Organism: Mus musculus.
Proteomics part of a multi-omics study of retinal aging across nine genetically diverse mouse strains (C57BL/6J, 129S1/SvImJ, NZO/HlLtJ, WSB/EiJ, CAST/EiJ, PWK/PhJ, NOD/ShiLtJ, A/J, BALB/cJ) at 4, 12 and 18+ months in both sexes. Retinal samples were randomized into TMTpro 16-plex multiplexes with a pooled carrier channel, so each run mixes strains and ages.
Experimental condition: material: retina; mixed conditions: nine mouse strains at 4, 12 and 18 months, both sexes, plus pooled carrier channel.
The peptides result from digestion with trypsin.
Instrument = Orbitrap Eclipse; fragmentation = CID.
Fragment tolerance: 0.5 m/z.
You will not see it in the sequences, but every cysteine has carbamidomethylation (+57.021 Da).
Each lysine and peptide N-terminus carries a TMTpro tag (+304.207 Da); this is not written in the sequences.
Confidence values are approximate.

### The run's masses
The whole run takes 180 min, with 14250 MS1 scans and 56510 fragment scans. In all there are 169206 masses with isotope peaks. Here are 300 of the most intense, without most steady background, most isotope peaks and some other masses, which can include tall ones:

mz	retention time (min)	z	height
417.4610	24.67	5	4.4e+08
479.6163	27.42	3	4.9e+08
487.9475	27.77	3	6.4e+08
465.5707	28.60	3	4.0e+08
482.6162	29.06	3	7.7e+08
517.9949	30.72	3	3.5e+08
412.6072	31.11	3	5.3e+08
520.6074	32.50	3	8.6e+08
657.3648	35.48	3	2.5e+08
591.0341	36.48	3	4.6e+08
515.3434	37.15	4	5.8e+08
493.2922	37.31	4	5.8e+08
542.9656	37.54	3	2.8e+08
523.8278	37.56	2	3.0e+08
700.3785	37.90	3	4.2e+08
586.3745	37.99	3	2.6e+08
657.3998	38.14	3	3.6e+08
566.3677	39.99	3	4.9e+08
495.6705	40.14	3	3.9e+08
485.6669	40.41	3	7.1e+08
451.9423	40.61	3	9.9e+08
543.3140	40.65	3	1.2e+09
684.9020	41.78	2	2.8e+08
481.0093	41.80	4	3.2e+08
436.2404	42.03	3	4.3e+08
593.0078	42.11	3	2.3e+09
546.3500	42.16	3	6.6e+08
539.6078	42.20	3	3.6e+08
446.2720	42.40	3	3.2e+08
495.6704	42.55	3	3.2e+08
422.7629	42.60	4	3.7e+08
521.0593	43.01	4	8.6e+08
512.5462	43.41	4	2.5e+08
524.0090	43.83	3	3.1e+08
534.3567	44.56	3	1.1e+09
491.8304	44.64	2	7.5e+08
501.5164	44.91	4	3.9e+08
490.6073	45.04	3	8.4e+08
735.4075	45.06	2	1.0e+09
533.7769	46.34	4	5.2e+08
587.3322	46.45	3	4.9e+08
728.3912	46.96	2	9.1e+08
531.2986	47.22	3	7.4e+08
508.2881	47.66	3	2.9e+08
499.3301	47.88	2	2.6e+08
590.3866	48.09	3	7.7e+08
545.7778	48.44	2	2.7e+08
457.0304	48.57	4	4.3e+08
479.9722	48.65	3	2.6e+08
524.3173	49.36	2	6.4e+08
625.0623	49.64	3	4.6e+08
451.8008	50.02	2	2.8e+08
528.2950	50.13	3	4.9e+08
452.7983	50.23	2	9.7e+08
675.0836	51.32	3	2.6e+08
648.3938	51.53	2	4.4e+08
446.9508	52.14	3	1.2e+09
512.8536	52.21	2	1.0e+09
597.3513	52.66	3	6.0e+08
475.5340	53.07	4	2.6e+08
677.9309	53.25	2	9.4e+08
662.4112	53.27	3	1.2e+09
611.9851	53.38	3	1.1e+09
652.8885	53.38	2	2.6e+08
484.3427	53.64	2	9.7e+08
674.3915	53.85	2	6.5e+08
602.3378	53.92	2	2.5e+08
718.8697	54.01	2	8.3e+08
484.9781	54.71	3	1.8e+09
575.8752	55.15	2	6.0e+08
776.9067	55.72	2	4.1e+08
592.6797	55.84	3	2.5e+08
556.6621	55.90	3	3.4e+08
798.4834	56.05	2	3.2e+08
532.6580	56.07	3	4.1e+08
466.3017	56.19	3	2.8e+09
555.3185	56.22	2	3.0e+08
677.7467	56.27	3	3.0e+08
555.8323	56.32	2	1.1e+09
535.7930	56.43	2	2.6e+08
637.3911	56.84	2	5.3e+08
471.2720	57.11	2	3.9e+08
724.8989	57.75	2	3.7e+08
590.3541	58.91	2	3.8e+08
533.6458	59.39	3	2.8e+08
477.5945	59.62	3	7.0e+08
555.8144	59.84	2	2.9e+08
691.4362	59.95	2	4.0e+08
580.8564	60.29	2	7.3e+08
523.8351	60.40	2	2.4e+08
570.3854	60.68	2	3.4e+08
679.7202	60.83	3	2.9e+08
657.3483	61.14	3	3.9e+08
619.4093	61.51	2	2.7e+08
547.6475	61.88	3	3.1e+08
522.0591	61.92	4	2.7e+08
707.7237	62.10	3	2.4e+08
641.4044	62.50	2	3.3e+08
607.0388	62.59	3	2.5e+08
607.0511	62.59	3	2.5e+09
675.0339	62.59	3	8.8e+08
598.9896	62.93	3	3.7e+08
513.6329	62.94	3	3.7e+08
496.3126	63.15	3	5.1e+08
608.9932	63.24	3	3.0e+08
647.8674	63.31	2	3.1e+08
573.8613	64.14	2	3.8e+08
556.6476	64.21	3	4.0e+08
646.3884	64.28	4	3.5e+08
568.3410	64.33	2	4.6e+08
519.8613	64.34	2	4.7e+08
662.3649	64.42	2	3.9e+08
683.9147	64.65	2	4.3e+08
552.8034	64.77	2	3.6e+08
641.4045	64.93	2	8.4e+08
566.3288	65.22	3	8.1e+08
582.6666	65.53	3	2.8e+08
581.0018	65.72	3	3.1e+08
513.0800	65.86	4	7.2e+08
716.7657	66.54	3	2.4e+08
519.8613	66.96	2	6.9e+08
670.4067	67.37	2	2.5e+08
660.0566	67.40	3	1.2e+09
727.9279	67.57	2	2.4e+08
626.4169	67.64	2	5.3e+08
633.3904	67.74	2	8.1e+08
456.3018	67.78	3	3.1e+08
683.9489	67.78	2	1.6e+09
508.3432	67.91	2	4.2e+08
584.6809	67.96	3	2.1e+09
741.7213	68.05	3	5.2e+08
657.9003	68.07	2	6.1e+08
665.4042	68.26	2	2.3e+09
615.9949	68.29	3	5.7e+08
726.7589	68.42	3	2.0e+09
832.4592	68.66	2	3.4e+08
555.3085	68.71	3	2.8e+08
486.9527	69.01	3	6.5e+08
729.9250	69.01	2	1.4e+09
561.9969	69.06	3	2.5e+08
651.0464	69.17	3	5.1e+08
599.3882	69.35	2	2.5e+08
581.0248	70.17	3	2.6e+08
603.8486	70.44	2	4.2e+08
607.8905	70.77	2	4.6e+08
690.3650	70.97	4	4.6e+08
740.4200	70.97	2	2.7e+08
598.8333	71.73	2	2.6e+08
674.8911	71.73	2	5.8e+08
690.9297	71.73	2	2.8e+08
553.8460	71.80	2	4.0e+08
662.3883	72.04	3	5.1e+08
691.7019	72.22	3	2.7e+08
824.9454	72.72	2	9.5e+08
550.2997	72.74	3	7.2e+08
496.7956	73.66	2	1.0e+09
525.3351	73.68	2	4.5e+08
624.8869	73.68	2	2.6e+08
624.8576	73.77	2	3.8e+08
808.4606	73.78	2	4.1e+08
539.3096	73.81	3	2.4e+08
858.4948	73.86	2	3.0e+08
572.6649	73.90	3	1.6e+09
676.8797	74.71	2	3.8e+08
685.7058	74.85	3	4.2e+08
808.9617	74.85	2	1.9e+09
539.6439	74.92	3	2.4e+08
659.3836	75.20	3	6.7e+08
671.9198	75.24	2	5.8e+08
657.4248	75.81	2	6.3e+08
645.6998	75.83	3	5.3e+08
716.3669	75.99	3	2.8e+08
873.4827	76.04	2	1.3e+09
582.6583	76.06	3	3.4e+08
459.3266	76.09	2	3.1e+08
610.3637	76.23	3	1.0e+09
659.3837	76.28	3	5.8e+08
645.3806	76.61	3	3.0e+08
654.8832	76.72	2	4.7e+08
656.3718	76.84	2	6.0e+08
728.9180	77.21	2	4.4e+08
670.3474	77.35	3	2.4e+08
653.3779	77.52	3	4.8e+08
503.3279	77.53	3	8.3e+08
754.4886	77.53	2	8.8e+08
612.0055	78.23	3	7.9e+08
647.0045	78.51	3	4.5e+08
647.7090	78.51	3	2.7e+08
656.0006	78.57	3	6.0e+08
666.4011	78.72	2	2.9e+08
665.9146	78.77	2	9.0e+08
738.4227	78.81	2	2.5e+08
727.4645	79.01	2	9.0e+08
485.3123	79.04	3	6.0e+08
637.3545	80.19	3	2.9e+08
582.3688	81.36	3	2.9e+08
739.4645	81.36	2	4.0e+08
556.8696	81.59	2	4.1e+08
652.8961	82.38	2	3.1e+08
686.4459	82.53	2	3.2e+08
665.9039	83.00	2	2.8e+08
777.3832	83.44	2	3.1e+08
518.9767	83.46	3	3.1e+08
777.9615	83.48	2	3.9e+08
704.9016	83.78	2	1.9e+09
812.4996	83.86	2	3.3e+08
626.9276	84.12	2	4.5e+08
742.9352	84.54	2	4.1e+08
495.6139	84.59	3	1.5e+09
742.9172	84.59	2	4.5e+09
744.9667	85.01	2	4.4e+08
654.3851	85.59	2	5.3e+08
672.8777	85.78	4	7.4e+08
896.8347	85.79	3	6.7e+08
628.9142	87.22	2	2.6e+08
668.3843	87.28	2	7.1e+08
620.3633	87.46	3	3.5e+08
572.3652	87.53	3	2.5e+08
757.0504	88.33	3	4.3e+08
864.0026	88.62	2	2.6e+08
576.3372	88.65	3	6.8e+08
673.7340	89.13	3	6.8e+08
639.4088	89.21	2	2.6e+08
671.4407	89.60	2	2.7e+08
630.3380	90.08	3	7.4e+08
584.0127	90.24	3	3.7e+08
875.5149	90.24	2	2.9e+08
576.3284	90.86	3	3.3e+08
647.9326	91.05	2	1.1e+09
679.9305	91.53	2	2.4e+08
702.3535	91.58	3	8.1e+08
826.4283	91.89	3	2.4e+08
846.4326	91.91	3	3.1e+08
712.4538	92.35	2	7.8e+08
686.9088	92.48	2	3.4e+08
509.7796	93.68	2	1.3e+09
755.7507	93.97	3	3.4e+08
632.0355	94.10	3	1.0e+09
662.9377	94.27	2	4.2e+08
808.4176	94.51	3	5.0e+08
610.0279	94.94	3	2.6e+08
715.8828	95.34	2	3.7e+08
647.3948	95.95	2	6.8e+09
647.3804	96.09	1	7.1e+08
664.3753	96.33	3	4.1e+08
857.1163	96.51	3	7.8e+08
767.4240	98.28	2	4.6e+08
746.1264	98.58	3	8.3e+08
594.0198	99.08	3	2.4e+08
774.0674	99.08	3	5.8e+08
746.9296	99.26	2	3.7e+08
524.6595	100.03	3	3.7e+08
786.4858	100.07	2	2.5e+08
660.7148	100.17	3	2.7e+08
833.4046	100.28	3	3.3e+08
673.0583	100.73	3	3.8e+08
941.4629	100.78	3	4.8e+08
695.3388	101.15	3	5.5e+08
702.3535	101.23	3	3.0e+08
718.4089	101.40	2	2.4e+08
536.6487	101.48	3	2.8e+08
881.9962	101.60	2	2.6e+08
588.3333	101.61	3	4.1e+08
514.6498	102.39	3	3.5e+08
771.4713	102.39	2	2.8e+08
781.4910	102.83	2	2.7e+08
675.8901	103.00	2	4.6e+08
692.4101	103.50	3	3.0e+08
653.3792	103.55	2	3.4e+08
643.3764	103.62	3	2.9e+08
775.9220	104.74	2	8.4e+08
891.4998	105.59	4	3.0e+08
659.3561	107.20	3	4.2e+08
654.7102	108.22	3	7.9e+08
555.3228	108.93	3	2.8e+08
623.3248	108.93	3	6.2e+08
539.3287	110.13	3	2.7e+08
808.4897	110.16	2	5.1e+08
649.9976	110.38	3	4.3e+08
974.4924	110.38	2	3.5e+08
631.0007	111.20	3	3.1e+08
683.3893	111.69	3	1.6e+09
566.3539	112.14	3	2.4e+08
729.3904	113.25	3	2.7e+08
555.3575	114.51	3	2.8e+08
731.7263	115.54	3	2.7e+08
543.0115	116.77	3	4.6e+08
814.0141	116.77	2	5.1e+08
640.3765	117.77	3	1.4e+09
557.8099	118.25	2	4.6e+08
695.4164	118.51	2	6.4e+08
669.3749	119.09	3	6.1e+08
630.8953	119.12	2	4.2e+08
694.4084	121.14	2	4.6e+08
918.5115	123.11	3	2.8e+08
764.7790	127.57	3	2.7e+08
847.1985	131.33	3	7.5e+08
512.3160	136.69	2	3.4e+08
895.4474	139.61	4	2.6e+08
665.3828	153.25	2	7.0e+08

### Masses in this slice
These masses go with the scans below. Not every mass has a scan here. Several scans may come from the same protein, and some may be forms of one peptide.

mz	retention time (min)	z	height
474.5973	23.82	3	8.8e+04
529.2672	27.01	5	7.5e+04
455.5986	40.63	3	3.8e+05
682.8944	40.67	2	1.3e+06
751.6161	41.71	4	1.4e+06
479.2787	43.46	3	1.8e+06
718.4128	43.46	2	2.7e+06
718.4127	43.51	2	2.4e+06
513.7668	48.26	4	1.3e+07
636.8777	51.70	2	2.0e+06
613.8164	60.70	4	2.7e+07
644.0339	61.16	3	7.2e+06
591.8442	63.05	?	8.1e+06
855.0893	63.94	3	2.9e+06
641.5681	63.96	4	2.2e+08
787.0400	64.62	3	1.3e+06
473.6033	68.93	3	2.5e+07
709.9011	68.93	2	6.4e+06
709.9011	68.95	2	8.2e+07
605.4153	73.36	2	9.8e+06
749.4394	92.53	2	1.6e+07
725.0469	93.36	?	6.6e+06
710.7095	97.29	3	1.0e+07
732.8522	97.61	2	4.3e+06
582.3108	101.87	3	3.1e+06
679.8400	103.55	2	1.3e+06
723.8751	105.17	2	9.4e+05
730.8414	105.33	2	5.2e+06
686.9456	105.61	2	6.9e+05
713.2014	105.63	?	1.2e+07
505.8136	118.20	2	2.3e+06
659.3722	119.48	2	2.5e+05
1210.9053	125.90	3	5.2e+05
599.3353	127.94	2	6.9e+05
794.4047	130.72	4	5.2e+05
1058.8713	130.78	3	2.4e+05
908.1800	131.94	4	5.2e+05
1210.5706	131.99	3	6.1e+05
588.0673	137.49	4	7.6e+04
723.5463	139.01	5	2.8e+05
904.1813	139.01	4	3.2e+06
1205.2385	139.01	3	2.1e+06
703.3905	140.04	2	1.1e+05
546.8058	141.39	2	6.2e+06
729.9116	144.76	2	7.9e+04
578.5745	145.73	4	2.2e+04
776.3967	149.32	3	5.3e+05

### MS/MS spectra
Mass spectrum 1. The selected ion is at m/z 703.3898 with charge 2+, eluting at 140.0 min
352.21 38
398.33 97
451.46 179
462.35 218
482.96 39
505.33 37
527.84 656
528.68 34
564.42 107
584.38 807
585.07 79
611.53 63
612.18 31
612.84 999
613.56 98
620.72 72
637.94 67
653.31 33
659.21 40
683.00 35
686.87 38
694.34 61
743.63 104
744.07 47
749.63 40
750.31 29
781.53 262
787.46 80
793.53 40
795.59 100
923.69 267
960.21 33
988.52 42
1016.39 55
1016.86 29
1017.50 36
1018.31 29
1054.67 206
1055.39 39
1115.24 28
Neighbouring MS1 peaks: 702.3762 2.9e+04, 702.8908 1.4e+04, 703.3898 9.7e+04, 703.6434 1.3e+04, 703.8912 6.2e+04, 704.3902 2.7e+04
ID: LTYLQMLGY (probable)
Peaks accounted for:
352.21 → y3
795.59 → b4
923.69 → b5
988.52 → y8
1054.67 → b6

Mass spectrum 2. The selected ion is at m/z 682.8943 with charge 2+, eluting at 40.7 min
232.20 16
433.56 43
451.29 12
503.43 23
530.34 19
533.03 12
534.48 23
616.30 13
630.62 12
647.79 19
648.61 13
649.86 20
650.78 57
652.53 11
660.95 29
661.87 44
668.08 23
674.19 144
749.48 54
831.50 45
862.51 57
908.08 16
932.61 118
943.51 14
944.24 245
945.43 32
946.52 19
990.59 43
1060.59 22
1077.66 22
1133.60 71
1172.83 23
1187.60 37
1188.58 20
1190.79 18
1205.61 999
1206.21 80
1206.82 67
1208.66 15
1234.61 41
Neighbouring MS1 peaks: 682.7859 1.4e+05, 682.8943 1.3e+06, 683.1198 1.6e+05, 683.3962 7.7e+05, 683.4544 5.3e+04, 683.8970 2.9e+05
ID: QTSQIQSIR (secure)
Peaks accounted for:
503.43 → y4
534.48 → b2
674.19 → precursor-18(2+)
749.48 → b4
831.50 → y7
862.51 → b5
932.61 → y8
990.59 → b6
1060.59 → b7-17
1077.66 → b7
1172.83 → b8-18
1190.79 → b8

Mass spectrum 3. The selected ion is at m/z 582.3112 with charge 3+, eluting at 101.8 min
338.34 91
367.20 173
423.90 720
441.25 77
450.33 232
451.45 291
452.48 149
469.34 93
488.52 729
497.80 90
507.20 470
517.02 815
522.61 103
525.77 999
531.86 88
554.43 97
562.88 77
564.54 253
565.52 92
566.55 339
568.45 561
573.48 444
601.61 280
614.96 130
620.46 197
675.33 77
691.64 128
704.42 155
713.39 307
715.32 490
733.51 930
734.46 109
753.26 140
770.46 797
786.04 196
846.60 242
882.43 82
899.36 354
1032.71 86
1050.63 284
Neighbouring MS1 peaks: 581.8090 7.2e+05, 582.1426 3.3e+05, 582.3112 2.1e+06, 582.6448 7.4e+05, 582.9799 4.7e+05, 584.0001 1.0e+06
ID: SDLLLEGFNNYR (secure)
Peaks accounted for:
338.34 → y2
441.25 → y7-18(2+)
450.33 → y7(2+)
488.52 → b6(2+)
497.80 → y8-18(2+)
507.20 → y8(2+) or b2
517.02 → b7(2+)
554.43 → y9-18(2+)
562.88 → y9(2+)
620.46 → b3
704.42 → b10(2+)
713.39 → y5
733.51 → b4
734.46 → b4 13C
770.46 → y6
786.04 → b11(2+)
846.60 → b5
882.43 → y7-17
899.36 → y7
1032.71 → b7

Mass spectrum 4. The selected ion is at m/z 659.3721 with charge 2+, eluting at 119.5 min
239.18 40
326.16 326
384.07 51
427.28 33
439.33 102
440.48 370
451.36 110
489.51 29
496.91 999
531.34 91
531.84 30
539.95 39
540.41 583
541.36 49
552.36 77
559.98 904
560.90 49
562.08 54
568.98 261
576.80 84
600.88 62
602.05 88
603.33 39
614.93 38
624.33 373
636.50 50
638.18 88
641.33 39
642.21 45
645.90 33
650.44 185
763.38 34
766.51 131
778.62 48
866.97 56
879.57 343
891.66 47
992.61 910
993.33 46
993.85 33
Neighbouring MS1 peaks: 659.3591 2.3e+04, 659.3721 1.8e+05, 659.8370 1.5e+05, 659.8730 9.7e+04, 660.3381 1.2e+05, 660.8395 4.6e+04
ID: AINYLISGY (secure)
Peaks accounted for:
239.18 → y2
326.16 → y3
439.33 → y4
489.51 → b2
552.36 → y5
603.33 → b3
650.44 → precursor-18(2+)
766.51 → b4
879.57 → b5
992.61 → b6

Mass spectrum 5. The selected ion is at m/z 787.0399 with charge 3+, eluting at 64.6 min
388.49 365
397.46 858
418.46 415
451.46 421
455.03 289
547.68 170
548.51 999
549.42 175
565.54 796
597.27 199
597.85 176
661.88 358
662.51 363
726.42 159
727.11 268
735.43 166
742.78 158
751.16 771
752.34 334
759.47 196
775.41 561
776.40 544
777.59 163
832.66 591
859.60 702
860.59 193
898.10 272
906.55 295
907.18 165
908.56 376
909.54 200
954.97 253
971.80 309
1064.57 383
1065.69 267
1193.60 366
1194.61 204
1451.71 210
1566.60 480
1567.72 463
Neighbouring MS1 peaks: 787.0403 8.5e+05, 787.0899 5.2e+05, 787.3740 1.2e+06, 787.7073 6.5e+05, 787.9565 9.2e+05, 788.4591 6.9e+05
ID: EDLNCQEEEDPMNK (secure)
Peaks accounted for:
397.46 → y4(2+)
451.46 → y1
455.03 → y5(2+)
565.54 → y2
597.27 → b7(2+)
661.88 → b8(2+)
662.51 → b3
726.42 → b9(2+)
759.47 → b4-17
832.66 → b11(2+)
898.10 → b12(2+)
908.56 → y5
909.54 → y5 13C
1064.57 → b6
1065.69 → b6 13C
1193.60 → b7
1194.61 → b7 13C
1451.71 → b9
1566.60 → b10
1567.72 → b10 13C

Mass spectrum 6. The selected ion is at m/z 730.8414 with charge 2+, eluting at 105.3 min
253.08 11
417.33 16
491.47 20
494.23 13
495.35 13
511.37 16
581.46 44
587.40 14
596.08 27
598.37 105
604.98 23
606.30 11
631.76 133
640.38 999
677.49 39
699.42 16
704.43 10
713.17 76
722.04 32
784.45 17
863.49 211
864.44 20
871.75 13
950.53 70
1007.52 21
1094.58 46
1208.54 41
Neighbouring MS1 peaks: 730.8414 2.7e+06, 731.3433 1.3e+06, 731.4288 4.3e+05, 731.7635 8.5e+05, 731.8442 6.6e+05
ID: WDAWSGSNAY (secure)
Peaks accounted for:
253.08 → y2
491.47 → b1
581.46 → y6-17
598.37 → y6
677.49 → b3
722.04 → precursor-18(2+)
863.49 → b4
864.44 → b4 13C
950.53 → b5
1007.52 → b6
1094.58 → b7
1208.54 → b8

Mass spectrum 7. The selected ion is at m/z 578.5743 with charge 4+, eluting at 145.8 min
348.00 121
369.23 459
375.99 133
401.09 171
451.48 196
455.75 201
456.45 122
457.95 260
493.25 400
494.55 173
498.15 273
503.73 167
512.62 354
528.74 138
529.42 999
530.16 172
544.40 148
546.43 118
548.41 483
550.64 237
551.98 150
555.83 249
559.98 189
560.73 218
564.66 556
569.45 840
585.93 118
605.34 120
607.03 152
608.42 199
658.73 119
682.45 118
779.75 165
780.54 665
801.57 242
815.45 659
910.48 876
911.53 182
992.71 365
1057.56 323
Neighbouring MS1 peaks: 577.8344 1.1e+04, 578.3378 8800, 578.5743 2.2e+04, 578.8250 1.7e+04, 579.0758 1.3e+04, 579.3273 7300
ID: YGYLLANAFVNVLAEPPR (probable)
Peaks accounted for:
369.23 → y3
498.15 → y9(2+) or y4
569.45 → y5
607.03 → y11(2+)
682.45 → y6
801.57 → b4
815.45 → b12(2+)

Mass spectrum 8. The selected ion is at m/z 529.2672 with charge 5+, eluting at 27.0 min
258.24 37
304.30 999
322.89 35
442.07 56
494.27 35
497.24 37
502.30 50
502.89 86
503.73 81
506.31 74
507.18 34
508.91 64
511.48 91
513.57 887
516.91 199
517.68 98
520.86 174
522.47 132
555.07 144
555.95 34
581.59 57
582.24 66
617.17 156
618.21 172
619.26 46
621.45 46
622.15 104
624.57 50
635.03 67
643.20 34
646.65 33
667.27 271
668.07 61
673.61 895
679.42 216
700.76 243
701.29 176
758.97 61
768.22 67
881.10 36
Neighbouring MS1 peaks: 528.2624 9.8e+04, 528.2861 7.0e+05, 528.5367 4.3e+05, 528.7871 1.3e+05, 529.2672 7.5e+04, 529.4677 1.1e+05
ID: THTGERPYQCPECDKR (probable)
Peaks accounted for:
304.30 → y2(2+)
322.89 → b3(2+)
520.86 → y9(3+)
555.07 → y6(2+)
667.27 → y13(3+)
700.76 → y14(3+)
701.29 → b4
881.10 → b12(2+)

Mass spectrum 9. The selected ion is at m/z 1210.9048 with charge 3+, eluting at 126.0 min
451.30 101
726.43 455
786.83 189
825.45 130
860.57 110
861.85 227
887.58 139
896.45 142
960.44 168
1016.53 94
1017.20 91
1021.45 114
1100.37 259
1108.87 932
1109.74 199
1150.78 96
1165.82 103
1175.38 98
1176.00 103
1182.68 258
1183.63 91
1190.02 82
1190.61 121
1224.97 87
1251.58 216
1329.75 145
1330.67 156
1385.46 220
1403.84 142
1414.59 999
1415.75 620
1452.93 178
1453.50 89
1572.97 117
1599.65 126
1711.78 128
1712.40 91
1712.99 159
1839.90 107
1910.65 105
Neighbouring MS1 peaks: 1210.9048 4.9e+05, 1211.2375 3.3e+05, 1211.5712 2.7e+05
ID: QWEICDDYPSLQAM(ox)GWFNNEVGSMK at M+1 (probable)
Peaks accounted for:
451.30 → y1
726.43 → y4
786.83 → y11(2+)
825.45 → y5
860.57 → y12(2+)
960.44 → y14(2+)
1016.53 → y15(2+)
1021.45 → b5
1108.87 → y17(2+)
1182.68 → y8
1183.63 → y8 13C
1190.02 → y18(2+)
1224.97 → b17(2+)
1251.58 → b7
1329.75 → y9
1385.46 → y21(2+)
1414.59 → b8
1415.75 → b8 13C
1452.93 → b21(2+)
1572.97 → y11
1599.65 → y24(2+)
1711.78 → b11
1839.90 → b12

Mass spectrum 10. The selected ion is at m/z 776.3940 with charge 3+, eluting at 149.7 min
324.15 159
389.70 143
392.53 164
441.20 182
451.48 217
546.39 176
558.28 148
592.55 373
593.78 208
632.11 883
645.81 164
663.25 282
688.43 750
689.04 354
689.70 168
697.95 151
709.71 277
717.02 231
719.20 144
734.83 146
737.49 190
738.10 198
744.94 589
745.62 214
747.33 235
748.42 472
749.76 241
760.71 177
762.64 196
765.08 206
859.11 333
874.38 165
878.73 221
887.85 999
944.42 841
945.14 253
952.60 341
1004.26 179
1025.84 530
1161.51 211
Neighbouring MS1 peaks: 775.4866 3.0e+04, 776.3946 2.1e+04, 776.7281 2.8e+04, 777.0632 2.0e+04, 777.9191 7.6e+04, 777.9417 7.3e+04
ID: ATDWNQAGGGLLDLGIYCV (uncertain)
Peaks accounted for:
441.20 → y3
546.39 → b7(2+)
592.55 → b3
632.11 → b10(2+)
688.43 → b11(2+)
744.94 → b12(2+)
859.11 → b14(2+)
874.38 → b5-18
878.73 → b15-18(2+)
887.85 → b15(2+)
944.42 → b16(2+)
952.60 → y8
1025.84 → b17(2+)

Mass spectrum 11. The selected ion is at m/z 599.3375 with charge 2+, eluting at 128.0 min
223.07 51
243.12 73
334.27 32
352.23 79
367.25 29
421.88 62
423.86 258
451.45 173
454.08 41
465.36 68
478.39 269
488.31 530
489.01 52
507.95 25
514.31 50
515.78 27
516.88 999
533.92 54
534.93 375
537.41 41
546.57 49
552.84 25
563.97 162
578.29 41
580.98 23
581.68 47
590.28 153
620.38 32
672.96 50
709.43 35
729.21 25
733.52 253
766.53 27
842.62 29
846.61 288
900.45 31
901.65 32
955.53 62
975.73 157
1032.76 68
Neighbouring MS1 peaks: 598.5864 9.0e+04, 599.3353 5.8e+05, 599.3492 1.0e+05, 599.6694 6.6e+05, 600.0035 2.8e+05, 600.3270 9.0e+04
Compared with scan 3, the neutral mass is about 547.25 Da lighter. The peaks in common include scan 3's b3, b4, b5 and b7. Moved by the same mass: scan 3's y6 to 223.07 (y2 here), y7 to 352.23 (y3 here).
ID: SDLLLEGF (secure)
Peaks accounted for:
223.07 → y2
334.27 → y3-18
352.23 → y3
465.36 → y4
578.29 → y5
590.28 → precursor-18(2+)
620.38 → b3
733.52 → b4
846.61 → b5
975.73 → b6
1032.76 → b7

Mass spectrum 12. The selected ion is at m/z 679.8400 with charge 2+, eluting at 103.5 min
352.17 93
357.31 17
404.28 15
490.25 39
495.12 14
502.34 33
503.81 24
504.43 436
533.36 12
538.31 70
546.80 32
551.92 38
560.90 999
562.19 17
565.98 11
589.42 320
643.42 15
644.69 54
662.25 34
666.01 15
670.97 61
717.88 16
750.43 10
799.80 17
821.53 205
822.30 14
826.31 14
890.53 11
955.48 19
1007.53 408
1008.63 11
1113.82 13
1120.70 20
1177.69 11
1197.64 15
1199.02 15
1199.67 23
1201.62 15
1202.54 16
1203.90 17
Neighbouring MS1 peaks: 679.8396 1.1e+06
ID: VECGAWIGY (secure)
Peaks accounted for:
352.17 → y3
538.31 → y4
670.97 → precursor-18(2+)
750.43 → b4
821.53 → b5
1007.53 → b6
1008.63 → b6 13C
1177.69 → b8

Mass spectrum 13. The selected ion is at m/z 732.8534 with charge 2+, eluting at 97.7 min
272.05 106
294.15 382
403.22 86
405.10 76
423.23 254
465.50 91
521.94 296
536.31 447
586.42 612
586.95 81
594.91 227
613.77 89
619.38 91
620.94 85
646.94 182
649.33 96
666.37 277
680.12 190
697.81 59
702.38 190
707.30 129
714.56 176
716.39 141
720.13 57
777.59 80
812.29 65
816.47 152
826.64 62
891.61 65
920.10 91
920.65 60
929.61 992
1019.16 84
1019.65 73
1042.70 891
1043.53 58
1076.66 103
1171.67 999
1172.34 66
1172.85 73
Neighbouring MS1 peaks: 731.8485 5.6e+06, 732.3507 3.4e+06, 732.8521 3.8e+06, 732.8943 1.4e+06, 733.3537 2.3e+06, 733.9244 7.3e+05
ID: GYQYILECD (secure)
Peaks accounted for:
294.15 → y2
405.10 → y3-18
423.23 → y3
536.31 → y4
649.33 → y5
812.29 → y6
816.47 → b4
929.61 → b5
1042.70 → b6
1043.53 → b6 13C
1171.67 → b7

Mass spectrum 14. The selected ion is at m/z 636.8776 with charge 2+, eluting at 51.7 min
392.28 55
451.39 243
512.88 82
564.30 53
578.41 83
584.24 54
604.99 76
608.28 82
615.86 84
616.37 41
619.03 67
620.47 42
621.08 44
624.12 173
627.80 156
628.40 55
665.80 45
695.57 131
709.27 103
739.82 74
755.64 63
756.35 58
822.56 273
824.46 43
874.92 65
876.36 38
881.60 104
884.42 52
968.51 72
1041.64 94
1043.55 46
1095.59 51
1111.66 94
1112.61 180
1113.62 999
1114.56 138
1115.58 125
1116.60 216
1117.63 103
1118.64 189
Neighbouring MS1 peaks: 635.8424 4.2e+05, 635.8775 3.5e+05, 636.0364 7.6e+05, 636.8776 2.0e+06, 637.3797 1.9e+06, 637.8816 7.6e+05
ID: SGDTLLLLH (favoured)
Peaks accounted for:
392.28 → b1
564.30 → b3
608.28 → y5
627.80 → precursor-18(2+)
709.27 → y6
824.46 → y7
881.60 → y8

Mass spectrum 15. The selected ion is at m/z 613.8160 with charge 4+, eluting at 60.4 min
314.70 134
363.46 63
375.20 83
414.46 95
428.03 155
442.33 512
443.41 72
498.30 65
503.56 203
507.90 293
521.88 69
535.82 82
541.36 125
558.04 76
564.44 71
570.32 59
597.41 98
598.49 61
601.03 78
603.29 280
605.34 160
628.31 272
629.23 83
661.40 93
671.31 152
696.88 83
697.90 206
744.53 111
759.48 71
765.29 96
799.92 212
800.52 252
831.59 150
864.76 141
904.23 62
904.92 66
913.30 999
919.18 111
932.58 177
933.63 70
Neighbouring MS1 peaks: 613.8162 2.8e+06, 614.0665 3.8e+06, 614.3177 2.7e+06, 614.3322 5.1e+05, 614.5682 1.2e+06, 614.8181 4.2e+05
ID: HWPEWGSHAQTSQIQSIR (secure)
Peaks accounted for:
314.70 → b2(2+)
363.46 → b3(2+)
375.20 → y3
428.03 → b4(2+)
442.33 → b1
443.41 → b1 13C
507.90 → b10(3+)
521.88 → y9-18(2+)
628.31 → b2
629.23 → b2 13C
661.40 → b8(2+)
671.31 → y17(3+)
696.88 → b9(2+)
697.90 → y13-18(2+)
744.53 → y6
799.92 → y14(2+)
831.59 → y7
864.76 → y15(2+)
904.23 → y16-18(2+)
913.30 → y16(2+)
919.18 → b13(2+)
932.58 → y8
933.63 → y8 13C

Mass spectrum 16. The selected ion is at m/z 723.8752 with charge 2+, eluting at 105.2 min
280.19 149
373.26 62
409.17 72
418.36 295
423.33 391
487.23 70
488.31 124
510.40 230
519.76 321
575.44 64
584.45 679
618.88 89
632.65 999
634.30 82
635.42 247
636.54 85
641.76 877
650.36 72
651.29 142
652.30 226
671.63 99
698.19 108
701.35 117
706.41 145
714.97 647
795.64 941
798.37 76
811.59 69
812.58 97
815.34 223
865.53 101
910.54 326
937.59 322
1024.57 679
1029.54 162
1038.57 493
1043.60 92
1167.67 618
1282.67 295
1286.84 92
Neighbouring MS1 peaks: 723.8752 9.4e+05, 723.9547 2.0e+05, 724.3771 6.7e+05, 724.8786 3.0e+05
ID: ITIYDQENF (secure)
Peaks accounted for:
280.19 → y2
409.17 → y3
418.36 → b1
632.65 → b3
634.30 → y5-18
652.30 → y5
714.97 → precursor-18(2+)
795.64 → b4
798.37 → y6-17
815.34 → y6
910.54 → b5
1029.54 → y8
1038.57 → b6
1167.67 → b7

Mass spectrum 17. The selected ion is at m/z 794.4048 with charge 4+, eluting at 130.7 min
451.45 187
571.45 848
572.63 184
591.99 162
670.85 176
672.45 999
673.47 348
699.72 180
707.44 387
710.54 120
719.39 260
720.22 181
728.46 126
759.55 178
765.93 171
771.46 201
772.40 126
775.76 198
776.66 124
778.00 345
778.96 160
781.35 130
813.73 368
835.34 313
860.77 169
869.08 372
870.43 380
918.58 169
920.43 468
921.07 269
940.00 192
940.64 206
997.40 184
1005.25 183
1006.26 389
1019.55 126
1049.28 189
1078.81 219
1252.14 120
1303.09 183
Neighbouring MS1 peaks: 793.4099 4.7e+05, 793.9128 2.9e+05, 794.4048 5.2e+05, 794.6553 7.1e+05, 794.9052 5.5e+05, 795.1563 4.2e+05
ID: DLSSPSQYDTGVALTGLSCFVTPDLAR (probable)
Peaks accounted for:
571.45 → y5
572.63 → y5 13C
591.99 → b8(2+)
672.45 → y6
673.47 → y6 13C
707.44 → b4
728.46 → b11(2+)
771.46 → y7
772.40 → y7 13C
775.76 → y14(2+)
778.00 → b12(2+)
813.73 → b13(2+)
860.77 → y16(2+)
870.43 → b14(2+)
918.58 → y8
920.43 → b15(2+)
997.40 → y19(2+)
1019.55 → b7
1049.28 → b18(2+)
1078.81 → y20(2+)
1252.14 → b21(2+)
1303.09 → b22(2+)

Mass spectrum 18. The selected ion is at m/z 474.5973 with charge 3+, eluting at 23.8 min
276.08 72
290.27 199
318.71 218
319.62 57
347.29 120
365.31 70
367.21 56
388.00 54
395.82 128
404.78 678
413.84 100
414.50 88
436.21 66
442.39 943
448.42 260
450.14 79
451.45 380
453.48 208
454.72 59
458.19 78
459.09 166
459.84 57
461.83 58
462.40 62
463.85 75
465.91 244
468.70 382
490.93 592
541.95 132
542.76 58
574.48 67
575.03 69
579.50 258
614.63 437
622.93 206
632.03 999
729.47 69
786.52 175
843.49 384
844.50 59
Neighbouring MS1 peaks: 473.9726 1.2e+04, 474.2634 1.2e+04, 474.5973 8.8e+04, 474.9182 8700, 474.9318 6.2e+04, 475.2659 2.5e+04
ID: HHGGDYK (secure)
Peaks accounted for:
290.27 → b2(2+)
318.71 → b3(2+) or b6-18(3+)
347.29 → b4(2+)
365.31 → y3(2+)
395.82 → b5-18(2+)
404.78 → b5(2+)
442.39 → b1
451.45 → y1
468.70 → precursor-18(3+)
490.93 → y6(2+)
579.50 → b2
614.63 → y2
729.47 → y3
786.52 → y4
843.49 → y5
844.50 → y5 13C

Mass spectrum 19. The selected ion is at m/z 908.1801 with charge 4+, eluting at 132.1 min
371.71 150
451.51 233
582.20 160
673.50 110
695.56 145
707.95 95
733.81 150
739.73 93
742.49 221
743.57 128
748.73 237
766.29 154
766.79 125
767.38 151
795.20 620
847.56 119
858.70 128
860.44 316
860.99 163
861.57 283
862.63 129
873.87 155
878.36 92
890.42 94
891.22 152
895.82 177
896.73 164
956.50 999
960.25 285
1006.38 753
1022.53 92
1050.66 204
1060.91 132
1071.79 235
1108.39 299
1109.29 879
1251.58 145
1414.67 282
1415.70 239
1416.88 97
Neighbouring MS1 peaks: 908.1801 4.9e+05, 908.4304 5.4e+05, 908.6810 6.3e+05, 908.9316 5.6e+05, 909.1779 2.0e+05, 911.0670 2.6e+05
ID: QWEICDDYPSLQAMGWFNNEVGSM(ox)K (probable); QWEICDDYPSLQAM(ox)GWFNNEVGSMK (outside chance)
Too few site-determining ions to place the modification firmly.
Peaks accounted for under the best match:
371.71 → y4(2+)
451.51 → y1
673.50 → y9(2+)
742.49 → y4
743.57 → y4 13C
766.79 → y10(2+)
795.20 → y11(2+)
860.44 → y12(2+)
895.82 → y13(2+)
960.25 → y14(2+)
1251.58 → b7
1414.67 → b8
1415.70 → b8 13C

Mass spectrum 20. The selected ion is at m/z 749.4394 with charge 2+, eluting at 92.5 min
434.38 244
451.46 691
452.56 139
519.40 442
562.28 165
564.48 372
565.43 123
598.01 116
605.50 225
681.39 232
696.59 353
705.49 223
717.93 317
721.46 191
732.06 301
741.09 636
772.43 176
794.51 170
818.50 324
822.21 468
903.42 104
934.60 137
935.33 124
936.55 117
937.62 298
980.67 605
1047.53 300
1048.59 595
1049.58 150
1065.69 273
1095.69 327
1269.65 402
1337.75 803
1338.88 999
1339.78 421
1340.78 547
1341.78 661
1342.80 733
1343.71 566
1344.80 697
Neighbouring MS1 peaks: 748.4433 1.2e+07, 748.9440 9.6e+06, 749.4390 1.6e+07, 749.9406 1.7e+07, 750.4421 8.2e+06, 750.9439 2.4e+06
ID: not identified

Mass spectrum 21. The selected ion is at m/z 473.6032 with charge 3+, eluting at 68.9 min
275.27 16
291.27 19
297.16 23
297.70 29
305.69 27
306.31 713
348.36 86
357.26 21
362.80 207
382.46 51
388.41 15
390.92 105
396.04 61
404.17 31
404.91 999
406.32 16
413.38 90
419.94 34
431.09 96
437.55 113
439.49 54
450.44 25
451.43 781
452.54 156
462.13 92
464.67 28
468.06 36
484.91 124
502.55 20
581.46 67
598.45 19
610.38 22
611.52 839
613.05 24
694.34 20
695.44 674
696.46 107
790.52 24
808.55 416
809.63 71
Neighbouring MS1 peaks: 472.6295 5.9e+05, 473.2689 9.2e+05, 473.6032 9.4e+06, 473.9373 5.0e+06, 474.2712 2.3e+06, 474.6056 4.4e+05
ID: ADFGLCK (secure)
Peaks accounted for:
306.31 → y2(2+)
348.36 → a1 or b4(2+)
362.80 → y3(2+)
404.91 → b5(2+)
451.43 → y1
452.54 → y1 13C
484.91 → b6(2+)
610.38 → a3
611.52 → y2
695.44 → b4
696.46 → b4 13C
790.52 → b5-18
808.55 → b5
809.63 → b5 13C

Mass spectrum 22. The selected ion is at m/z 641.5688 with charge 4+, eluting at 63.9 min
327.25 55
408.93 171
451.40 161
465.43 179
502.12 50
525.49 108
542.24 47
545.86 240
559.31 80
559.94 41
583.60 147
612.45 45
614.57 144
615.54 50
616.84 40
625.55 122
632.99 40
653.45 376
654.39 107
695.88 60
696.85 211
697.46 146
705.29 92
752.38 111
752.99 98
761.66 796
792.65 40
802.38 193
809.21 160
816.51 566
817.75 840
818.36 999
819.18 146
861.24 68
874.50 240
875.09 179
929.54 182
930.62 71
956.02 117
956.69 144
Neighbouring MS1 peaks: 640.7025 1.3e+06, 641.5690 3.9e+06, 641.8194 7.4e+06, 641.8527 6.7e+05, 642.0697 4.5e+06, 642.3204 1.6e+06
Compared with scan 18, the neutral mass is about 1141.48 Da heavier. Shared peaks include that scan's y1 and y2. Shifted by that mass, divided by the ion's charge: that scan's b2(2+) to 861.24 (b11(2+) here).
ID: GYQYILECDHHGGDYK (secure)
Peaks accounted for:
327.25 → b3(2+)
408.93 → b4(2+)
451.40 → y1
525.49 → b2
545.86 → y11(3+)
559.31 → y7(2+)
583.60 → y12(3+)
614.57 → y2
615.54 → y2 13C
616.84 → y8(2+)
653.45 → b3
654.39 → b3 13C
696.85 → y9(2+)
705.29 → b15(3+)
752.38 → y10-18(2+)
761.66 → y10(2+)
792.65 → b10(2+)
816.51 → b4
818.36 → y11(2+)
861.24 → b11(2+)
874.50 → y12(2+)
929.54 → b5
930.62 → b5 13C
956.02 → y13(2+)

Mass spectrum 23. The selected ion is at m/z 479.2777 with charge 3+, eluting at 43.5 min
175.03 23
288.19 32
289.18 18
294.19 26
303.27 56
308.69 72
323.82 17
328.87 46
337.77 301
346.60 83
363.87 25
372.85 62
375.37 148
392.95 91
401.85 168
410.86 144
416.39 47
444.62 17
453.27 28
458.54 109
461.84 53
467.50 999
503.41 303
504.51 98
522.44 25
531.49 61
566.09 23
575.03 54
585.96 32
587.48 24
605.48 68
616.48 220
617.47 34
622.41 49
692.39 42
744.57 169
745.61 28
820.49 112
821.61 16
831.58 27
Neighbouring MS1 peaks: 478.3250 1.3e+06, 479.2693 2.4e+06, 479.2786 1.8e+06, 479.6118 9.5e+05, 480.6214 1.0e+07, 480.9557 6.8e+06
Compared with scan 2, this peptide measures about 71.04 Da heavier. Recurring here: scan 2's y4 and y7. Moved by the same mass: that scan's b2 to 605.48 (b3 here), b4 to 820.49 (b5 here).
ID: AQTSQIQSIR (secure)
Peaks accounted for:
288.19 → y2
363.87 → y6-18(2+)
372.85 → y6(2+)
375.37 → y3
401.85 → b5-18(2+)
410.86 → b5(2+)
416.39 → y7(2+)
458.54 → b6-18(2+) or y8-17(2+)
467.50 → b6(2+)
503.41 → y4
566.09 → b8-18(2+)
575.03 → b8(2+)
587.48 → b3-18
605.48 → b3
616.48 → y5
617.47 → y5 13C
622.41 → b9-18(2+)
692.39 → b4
744.57 → y6
745.61 → y6 13C
820.49 → b5
821.61 → b5 13C
831.58 → y7

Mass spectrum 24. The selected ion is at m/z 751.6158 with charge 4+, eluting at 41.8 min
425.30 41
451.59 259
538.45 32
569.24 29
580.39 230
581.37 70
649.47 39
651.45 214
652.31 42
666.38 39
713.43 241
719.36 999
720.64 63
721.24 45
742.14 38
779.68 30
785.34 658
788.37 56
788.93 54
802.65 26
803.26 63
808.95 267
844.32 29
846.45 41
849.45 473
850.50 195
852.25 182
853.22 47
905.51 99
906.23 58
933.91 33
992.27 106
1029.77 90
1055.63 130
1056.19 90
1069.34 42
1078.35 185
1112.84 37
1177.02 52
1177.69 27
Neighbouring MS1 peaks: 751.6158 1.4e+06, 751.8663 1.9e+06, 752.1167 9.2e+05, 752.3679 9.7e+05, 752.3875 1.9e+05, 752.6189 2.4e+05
ID: SEQAEPPAAADTHEAGDQNEAEK (secure)
Peaks accounted for:
580.39 → y2
581.37 → y2 13C
649.47 → b3
651.45 → y3
652.31 → y3 13C
719.36 → y18(3+)
849.45 → b5
850.50 → b5 13C
905.51 → b15(2+)
933.91 → b16(2+)
1029.77 → y17(2+)
1055.63 → b18(2+)
1078.35 → y18(2+)
1177.02 → b20(2+)

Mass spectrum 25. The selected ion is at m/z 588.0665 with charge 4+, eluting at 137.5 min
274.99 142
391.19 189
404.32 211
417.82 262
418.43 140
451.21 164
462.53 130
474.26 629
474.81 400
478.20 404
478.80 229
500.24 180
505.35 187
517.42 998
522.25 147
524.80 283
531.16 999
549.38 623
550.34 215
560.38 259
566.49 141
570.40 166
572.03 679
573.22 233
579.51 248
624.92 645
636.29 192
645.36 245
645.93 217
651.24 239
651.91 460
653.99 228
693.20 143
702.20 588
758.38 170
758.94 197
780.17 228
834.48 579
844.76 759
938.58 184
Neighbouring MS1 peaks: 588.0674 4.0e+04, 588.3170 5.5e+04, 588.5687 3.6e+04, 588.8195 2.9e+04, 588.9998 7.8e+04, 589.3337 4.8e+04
ID: SLEAEILQLQEELASSER (probable)
Peaks accounted for:
391.19 → y3
478.20 → y4
505.35 → b2
524.80 → y9(2+)
549.38 → y5
550.34 → y5 13C
645.36 → y11(2+) or y6-17
702.20 → y12(2+)
758.38 → y13(2+)
780.17 → b11(2+)
834.48 → b5
844.76 → b12(2+)

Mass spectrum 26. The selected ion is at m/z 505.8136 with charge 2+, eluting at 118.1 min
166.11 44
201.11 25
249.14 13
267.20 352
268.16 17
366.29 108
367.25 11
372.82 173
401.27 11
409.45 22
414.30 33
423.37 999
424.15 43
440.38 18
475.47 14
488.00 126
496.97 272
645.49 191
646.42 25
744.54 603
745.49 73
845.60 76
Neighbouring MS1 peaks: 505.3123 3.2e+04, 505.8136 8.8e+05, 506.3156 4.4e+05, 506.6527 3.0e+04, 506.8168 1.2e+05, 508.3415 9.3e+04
ID: GIGIVTF (secure)
Peaks accounted for:
166.11 → y1
249.14 → y2-18
267.20 → y2
366.29 → y3
367.25 → y3 13C
475.47 → b2
496.97 → precursor-18(2+)
645.49 → b4
646.42 → b4 13C
744.54 → b5
745.49 → b5 13C
845.60 → b6

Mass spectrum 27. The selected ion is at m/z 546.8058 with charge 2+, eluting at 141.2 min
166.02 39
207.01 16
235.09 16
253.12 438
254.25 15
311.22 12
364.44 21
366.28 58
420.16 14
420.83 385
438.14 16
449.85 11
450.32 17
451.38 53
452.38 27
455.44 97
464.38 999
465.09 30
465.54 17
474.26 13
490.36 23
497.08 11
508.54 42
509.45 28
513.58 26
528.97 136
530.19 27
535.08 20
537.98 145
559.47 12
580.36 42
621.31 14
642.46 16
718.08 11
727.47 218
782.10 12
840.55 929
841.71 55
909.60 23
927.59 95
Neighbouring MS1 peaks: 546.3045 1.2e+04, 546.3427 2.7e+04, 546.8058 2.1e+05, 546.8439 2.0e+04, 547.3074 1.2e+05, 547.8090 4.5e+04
ID: GFAFISF (secure)
Peaks accounted for:
166.02 → y1
253.12 → y2
366.28 → y3
537.98 → precursor-18(2+)
580.36 → b3
727.47 → b4
840.55 → b5
841.71 → b5 13C
909.60 → b6-18
927.59 → b6

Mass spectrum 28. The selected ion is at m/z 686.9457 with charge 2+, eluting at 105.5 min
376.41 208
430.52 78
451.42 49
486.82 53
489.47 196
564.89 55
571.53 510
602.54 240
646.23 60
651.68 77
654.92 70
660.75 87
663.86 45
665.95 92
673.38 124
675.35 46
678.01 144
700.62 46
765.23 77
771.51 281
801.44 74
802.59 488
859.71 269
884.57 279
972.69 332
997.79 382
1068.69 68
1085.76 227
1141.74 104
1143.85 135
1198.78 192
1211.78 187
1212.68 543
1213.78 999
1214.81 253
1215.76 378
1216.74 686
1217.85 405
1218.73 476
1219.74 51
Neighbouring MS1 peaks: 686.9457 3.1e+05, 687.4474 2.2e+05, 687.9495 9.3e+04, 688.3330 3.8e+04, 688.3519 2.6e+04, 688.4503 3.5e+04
ID: ALLAEGIILR (secure)
Peaks accounted for:
376.41 → b1
489.47 → b2
571.53 → y5
602.54 → b3
673.38 → b4
678.01 → precursor-18(2+)
700.62 → y6
771.51 → y7
802.59 → b5
859.71 → b6
884.57 → y8
972.69 → b7
997.79 → y9
1085.76 → b8
1198.78 → b9

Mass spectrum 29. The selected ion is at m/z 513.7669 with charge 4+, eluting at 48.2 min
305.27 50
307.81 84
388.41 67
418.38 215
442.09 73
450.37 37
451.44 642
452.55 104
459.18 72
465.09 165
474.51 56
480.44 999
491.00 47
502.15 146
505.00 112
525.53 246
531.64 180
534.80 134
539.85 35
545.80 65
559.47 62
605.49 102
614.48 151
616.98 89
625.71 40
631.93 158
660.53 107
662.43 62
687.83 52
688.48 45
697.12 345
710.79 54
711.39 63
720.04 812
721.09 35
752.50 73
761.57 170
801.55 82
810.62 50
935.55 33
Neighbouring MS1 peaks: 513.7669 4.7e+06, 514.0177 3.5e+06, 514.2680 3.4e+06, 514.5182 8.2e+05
Against scan 22, the neutral mass is about 511.21 Da lighter. Recurring here: scan 22's y1, y2, y7(2+), y8(2+), y9(2+) and y10(2+). Moved by the same mass, divided by the ion's charge: that scan's b5 to 418.38 (b1 here), b11(2+) to 605.49 (b7(2+) here), b15(3+) to 534.80 (b11(3+) here).
ID: ILECDHHGGDYK (secure)
Peaks accounted for:
307.81 → y2(2+)
418.38 → b1
451.44 → y1
452.55 → y1 13C
465.09 → y9(3+)
480.44 → b10(3+)
491.00 → y6(2+)
534.80 → b11(3+)
559.47 → y7(2+)
605.49 → b7(2+)
614.48 → y2
616.98 → y8(2+)
660.53 → b3
662.43 → b9(2+)
697.12 → y9(2+)
720.04 → b10(2+)
752.50 → y10-18(2+)
761.57 → y10(2+)
801.55 → b11(2+)
935.55 → b5

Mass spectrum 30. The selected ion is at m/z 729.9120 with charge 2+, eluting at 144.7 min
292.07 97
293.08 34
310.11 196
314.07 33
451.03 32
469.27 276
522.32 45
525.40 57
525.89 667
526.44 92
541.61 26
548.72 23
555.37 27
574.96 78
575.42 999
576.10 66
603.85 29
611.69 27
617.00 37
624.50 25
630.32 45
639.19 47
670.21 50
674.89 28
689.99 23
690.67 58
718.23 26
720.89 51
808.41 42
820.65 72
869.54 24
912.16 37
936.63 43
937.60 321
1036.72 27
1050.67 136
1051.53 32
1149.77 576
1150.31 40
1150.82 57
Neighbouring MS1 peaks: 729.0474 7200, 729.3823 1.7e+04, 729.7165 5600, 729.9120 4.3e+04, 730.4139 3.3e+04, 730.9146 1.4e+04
ID: FATLAELVQY (secure)
Peaks accounted for:
292.07 → y2-18
310.11 → y2
522.32 → y4
624.50 → b3
808.41 → b5
936.63 → y8
937.60 → b6
1050.67 → b7
1051.53 → b7 13C
1149.77 → b8

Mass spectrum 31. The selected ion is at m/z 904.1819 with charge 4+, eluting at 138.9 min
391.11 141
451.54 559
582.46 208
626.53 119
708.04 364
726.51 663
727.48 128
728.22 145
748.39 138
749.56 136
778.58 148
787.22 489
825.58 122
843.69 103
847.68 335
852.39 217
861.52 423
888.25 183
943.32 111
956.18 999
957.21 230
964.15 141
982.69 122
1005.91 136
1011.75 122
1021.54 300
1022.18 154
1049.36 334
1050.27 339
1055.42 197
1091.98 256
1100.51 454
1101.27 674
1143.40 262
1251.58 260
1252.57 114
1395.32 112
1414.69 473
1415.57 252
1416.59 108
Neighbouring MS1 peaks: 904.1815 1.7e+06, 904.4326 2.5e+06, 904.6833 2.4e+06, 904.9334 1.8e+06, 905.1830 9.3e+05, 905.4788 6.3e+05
Compared with scan 19, the neutral mass is about 15.99 Da lighter. Shared peaks include that scan's b7, b8 and y1. Moved by the same mass, divided by the ion's charge: scan 19's y4 to 726.51, y11(2+) to 787.22, y12(2+) to 852.39, y13(2+) to 888.25.
ID: QWEICDDYPSLQAMGWFNNEVGSMK (secure)
Peaks accounted for:
451.54 → y1
582.46 → y2
626.53 → b7(2+)
708.04 → b8(2+)
726.51 → y4
727.48 → y4 13C
748.39 → b3
787.22 → y11(2+)
825.58 → y5
852.39 → y12(2+)
861.52 → b4
888.25 → y13(2+)
956.18 → b13(2+)
1021.54 → b5 or b14(2+)
1050.27 → b15(2+)
1100.51 → y17(2+)
1143.40 → b16(2+)
1251.58 → b7
1252.57 → b7 13C
1395.32 → b20(2+)
1414.69 → b8
1415.57 → b8 13C

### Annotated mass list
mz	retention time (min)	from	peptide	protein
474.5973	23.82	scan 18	HHGGDYK	Cryba1
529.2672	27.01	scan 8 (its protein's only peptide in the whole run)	THTGERPYQCPECDKR	Znf771 (rests on one peptide)
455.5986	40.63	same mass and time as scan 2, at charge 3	QTSQIQSIR	Cryba1
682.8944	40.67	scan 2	QTSQIQSIR	Cryba1
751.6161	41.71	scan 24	SEQAEPPAAADTHEAGDQNEAEK	Nherf1
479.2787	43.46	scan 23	AQTSQIQSIR	Cryba1
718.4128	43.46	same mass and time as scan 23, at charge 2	AQTSQIQSIR	Cryba1
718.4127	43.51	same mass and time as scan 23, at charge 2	AQTSQIQSIR	Cryba1
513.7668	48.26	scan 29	ILECDHHGGDYK	Cryba1
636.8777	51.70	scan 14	SGDTLLLLH (uncertain)	Tmem43, if the peptide is right
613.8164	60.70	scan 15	HWPEWGSHAQTSQIQSIR	Cryba1
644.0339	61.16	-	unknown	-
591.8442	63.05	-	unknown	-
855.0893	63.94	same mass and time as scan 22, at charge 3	GYQYILECDHHGGDYK	Cryba1
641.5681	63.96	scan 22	GYQYILECDHHGGDYK	Cryba1
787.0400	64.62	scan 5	EDLNCQEEEDPMNK	Eif3g
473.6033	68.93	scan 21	ADFGLCK	Pkn1 (or a close relative)
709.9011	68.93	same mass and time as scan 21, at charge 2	ADFGLCK	Pkn1 (or a close relative)
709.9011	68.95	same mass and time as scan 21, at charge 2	ADFGLCK	Pkn1 (or a close relative)
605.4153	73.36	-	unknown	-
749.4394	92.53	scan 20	unknown	-
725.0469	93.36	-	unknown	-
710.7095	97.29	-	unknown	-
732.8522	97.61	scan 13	GYQYILECD	Cryba1
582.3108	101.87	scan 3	SDLLLEGFNNYR	Myh10
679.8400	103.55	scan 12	VECGAWIGY	Cryba1
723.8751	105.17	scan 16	ITIYDQENF	Cryba1
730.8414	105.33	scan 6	WDAWSGSNAY	Cryba1
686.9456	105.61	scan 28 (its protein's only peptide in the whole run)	ALLAEGIILR	Mrps23 (rests on one peptide)
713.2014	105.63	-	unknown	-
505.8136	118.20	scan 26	GIGIVTF	Hnrnpm
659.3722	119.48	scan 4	AINYLISGY	Pzp
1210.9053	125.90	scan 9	QWEICDDYPSLQAM(ox)GWFNNEVGSMK at M+1	Cryba1
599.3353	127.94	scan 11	SDLLLEGF	Myh10
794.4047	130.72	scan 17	DLSSPSQYDTGVALTGLSCFVTPDLAR	Ap3d1
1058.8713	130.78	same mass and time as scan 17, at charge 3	DLSSPSQYDTGVALTGLSCFVTPDLAR	Ap3d1
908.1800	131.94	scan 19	QWEICDDYPSLQAMGWFNNEVGSM(ox)K (site uncertain)	Cryba1
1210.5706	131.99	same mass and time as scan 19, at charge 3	QWEICDDYPSLQAMGWFNNEVGSM(ox)K (site uncertain)	Cryba1
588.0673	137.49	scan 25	SLEAEILQLQEELASSER	Myh10
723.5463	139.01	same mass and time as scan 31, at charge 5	QWEICDDYPSLQAMGWFNNEVGSMK	Cryba1
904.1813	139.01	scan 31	QWEICDDYPSLQAMGWFNNEVGSMK	Cryba1
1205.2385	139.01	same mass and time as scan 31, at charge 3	QWEICDDYPSLQAMGWFNNEVGSMK	Cryba1
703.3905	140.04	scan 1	LTYLQMLGY	Ap3d1
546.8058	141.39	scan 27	GFAFISF	Eif3g
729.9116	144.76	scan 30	FATLAELVQY	Ptpn11
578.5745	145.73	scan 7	YGYLLANAFVNVLAEPPR	Nrcam
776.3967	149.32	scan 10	ATDWNQAGGGLLDLGIYCV (uncertain)	Dhdh, if the peptide is right

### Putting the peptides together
- Scans 1 and 17: 2 peptides of AP-3 complex subunit delta-1 (Ap3d1, O54774). These scans cover residues 62-70 and 119-145 of its 1199 residues.
- Scans 2, 6, 9, 12, 13, 15, 16, 18, 19, 22, 23, 29 and 31: 11 peptides of Beta-crystallin A1 (Cryba1, P02525). These scans cover residues 16-24, 51-59, 79-88, 121-145 and 161-194 of its 198 residues.
- Scans 3, 11 and 25: 3 peptides of Myosin-10 (Myh10, Q61879). These scans cover residues 297-308 and 1684-1701 of its 1976 residues.
- Scans 5 and 27: 2 peptides of Eukaryotic translation initiation factor 3 subunit G (Eif3g, Q9Z1D1). These scans cover residues 135-148 and 281-287 of its 320 residues.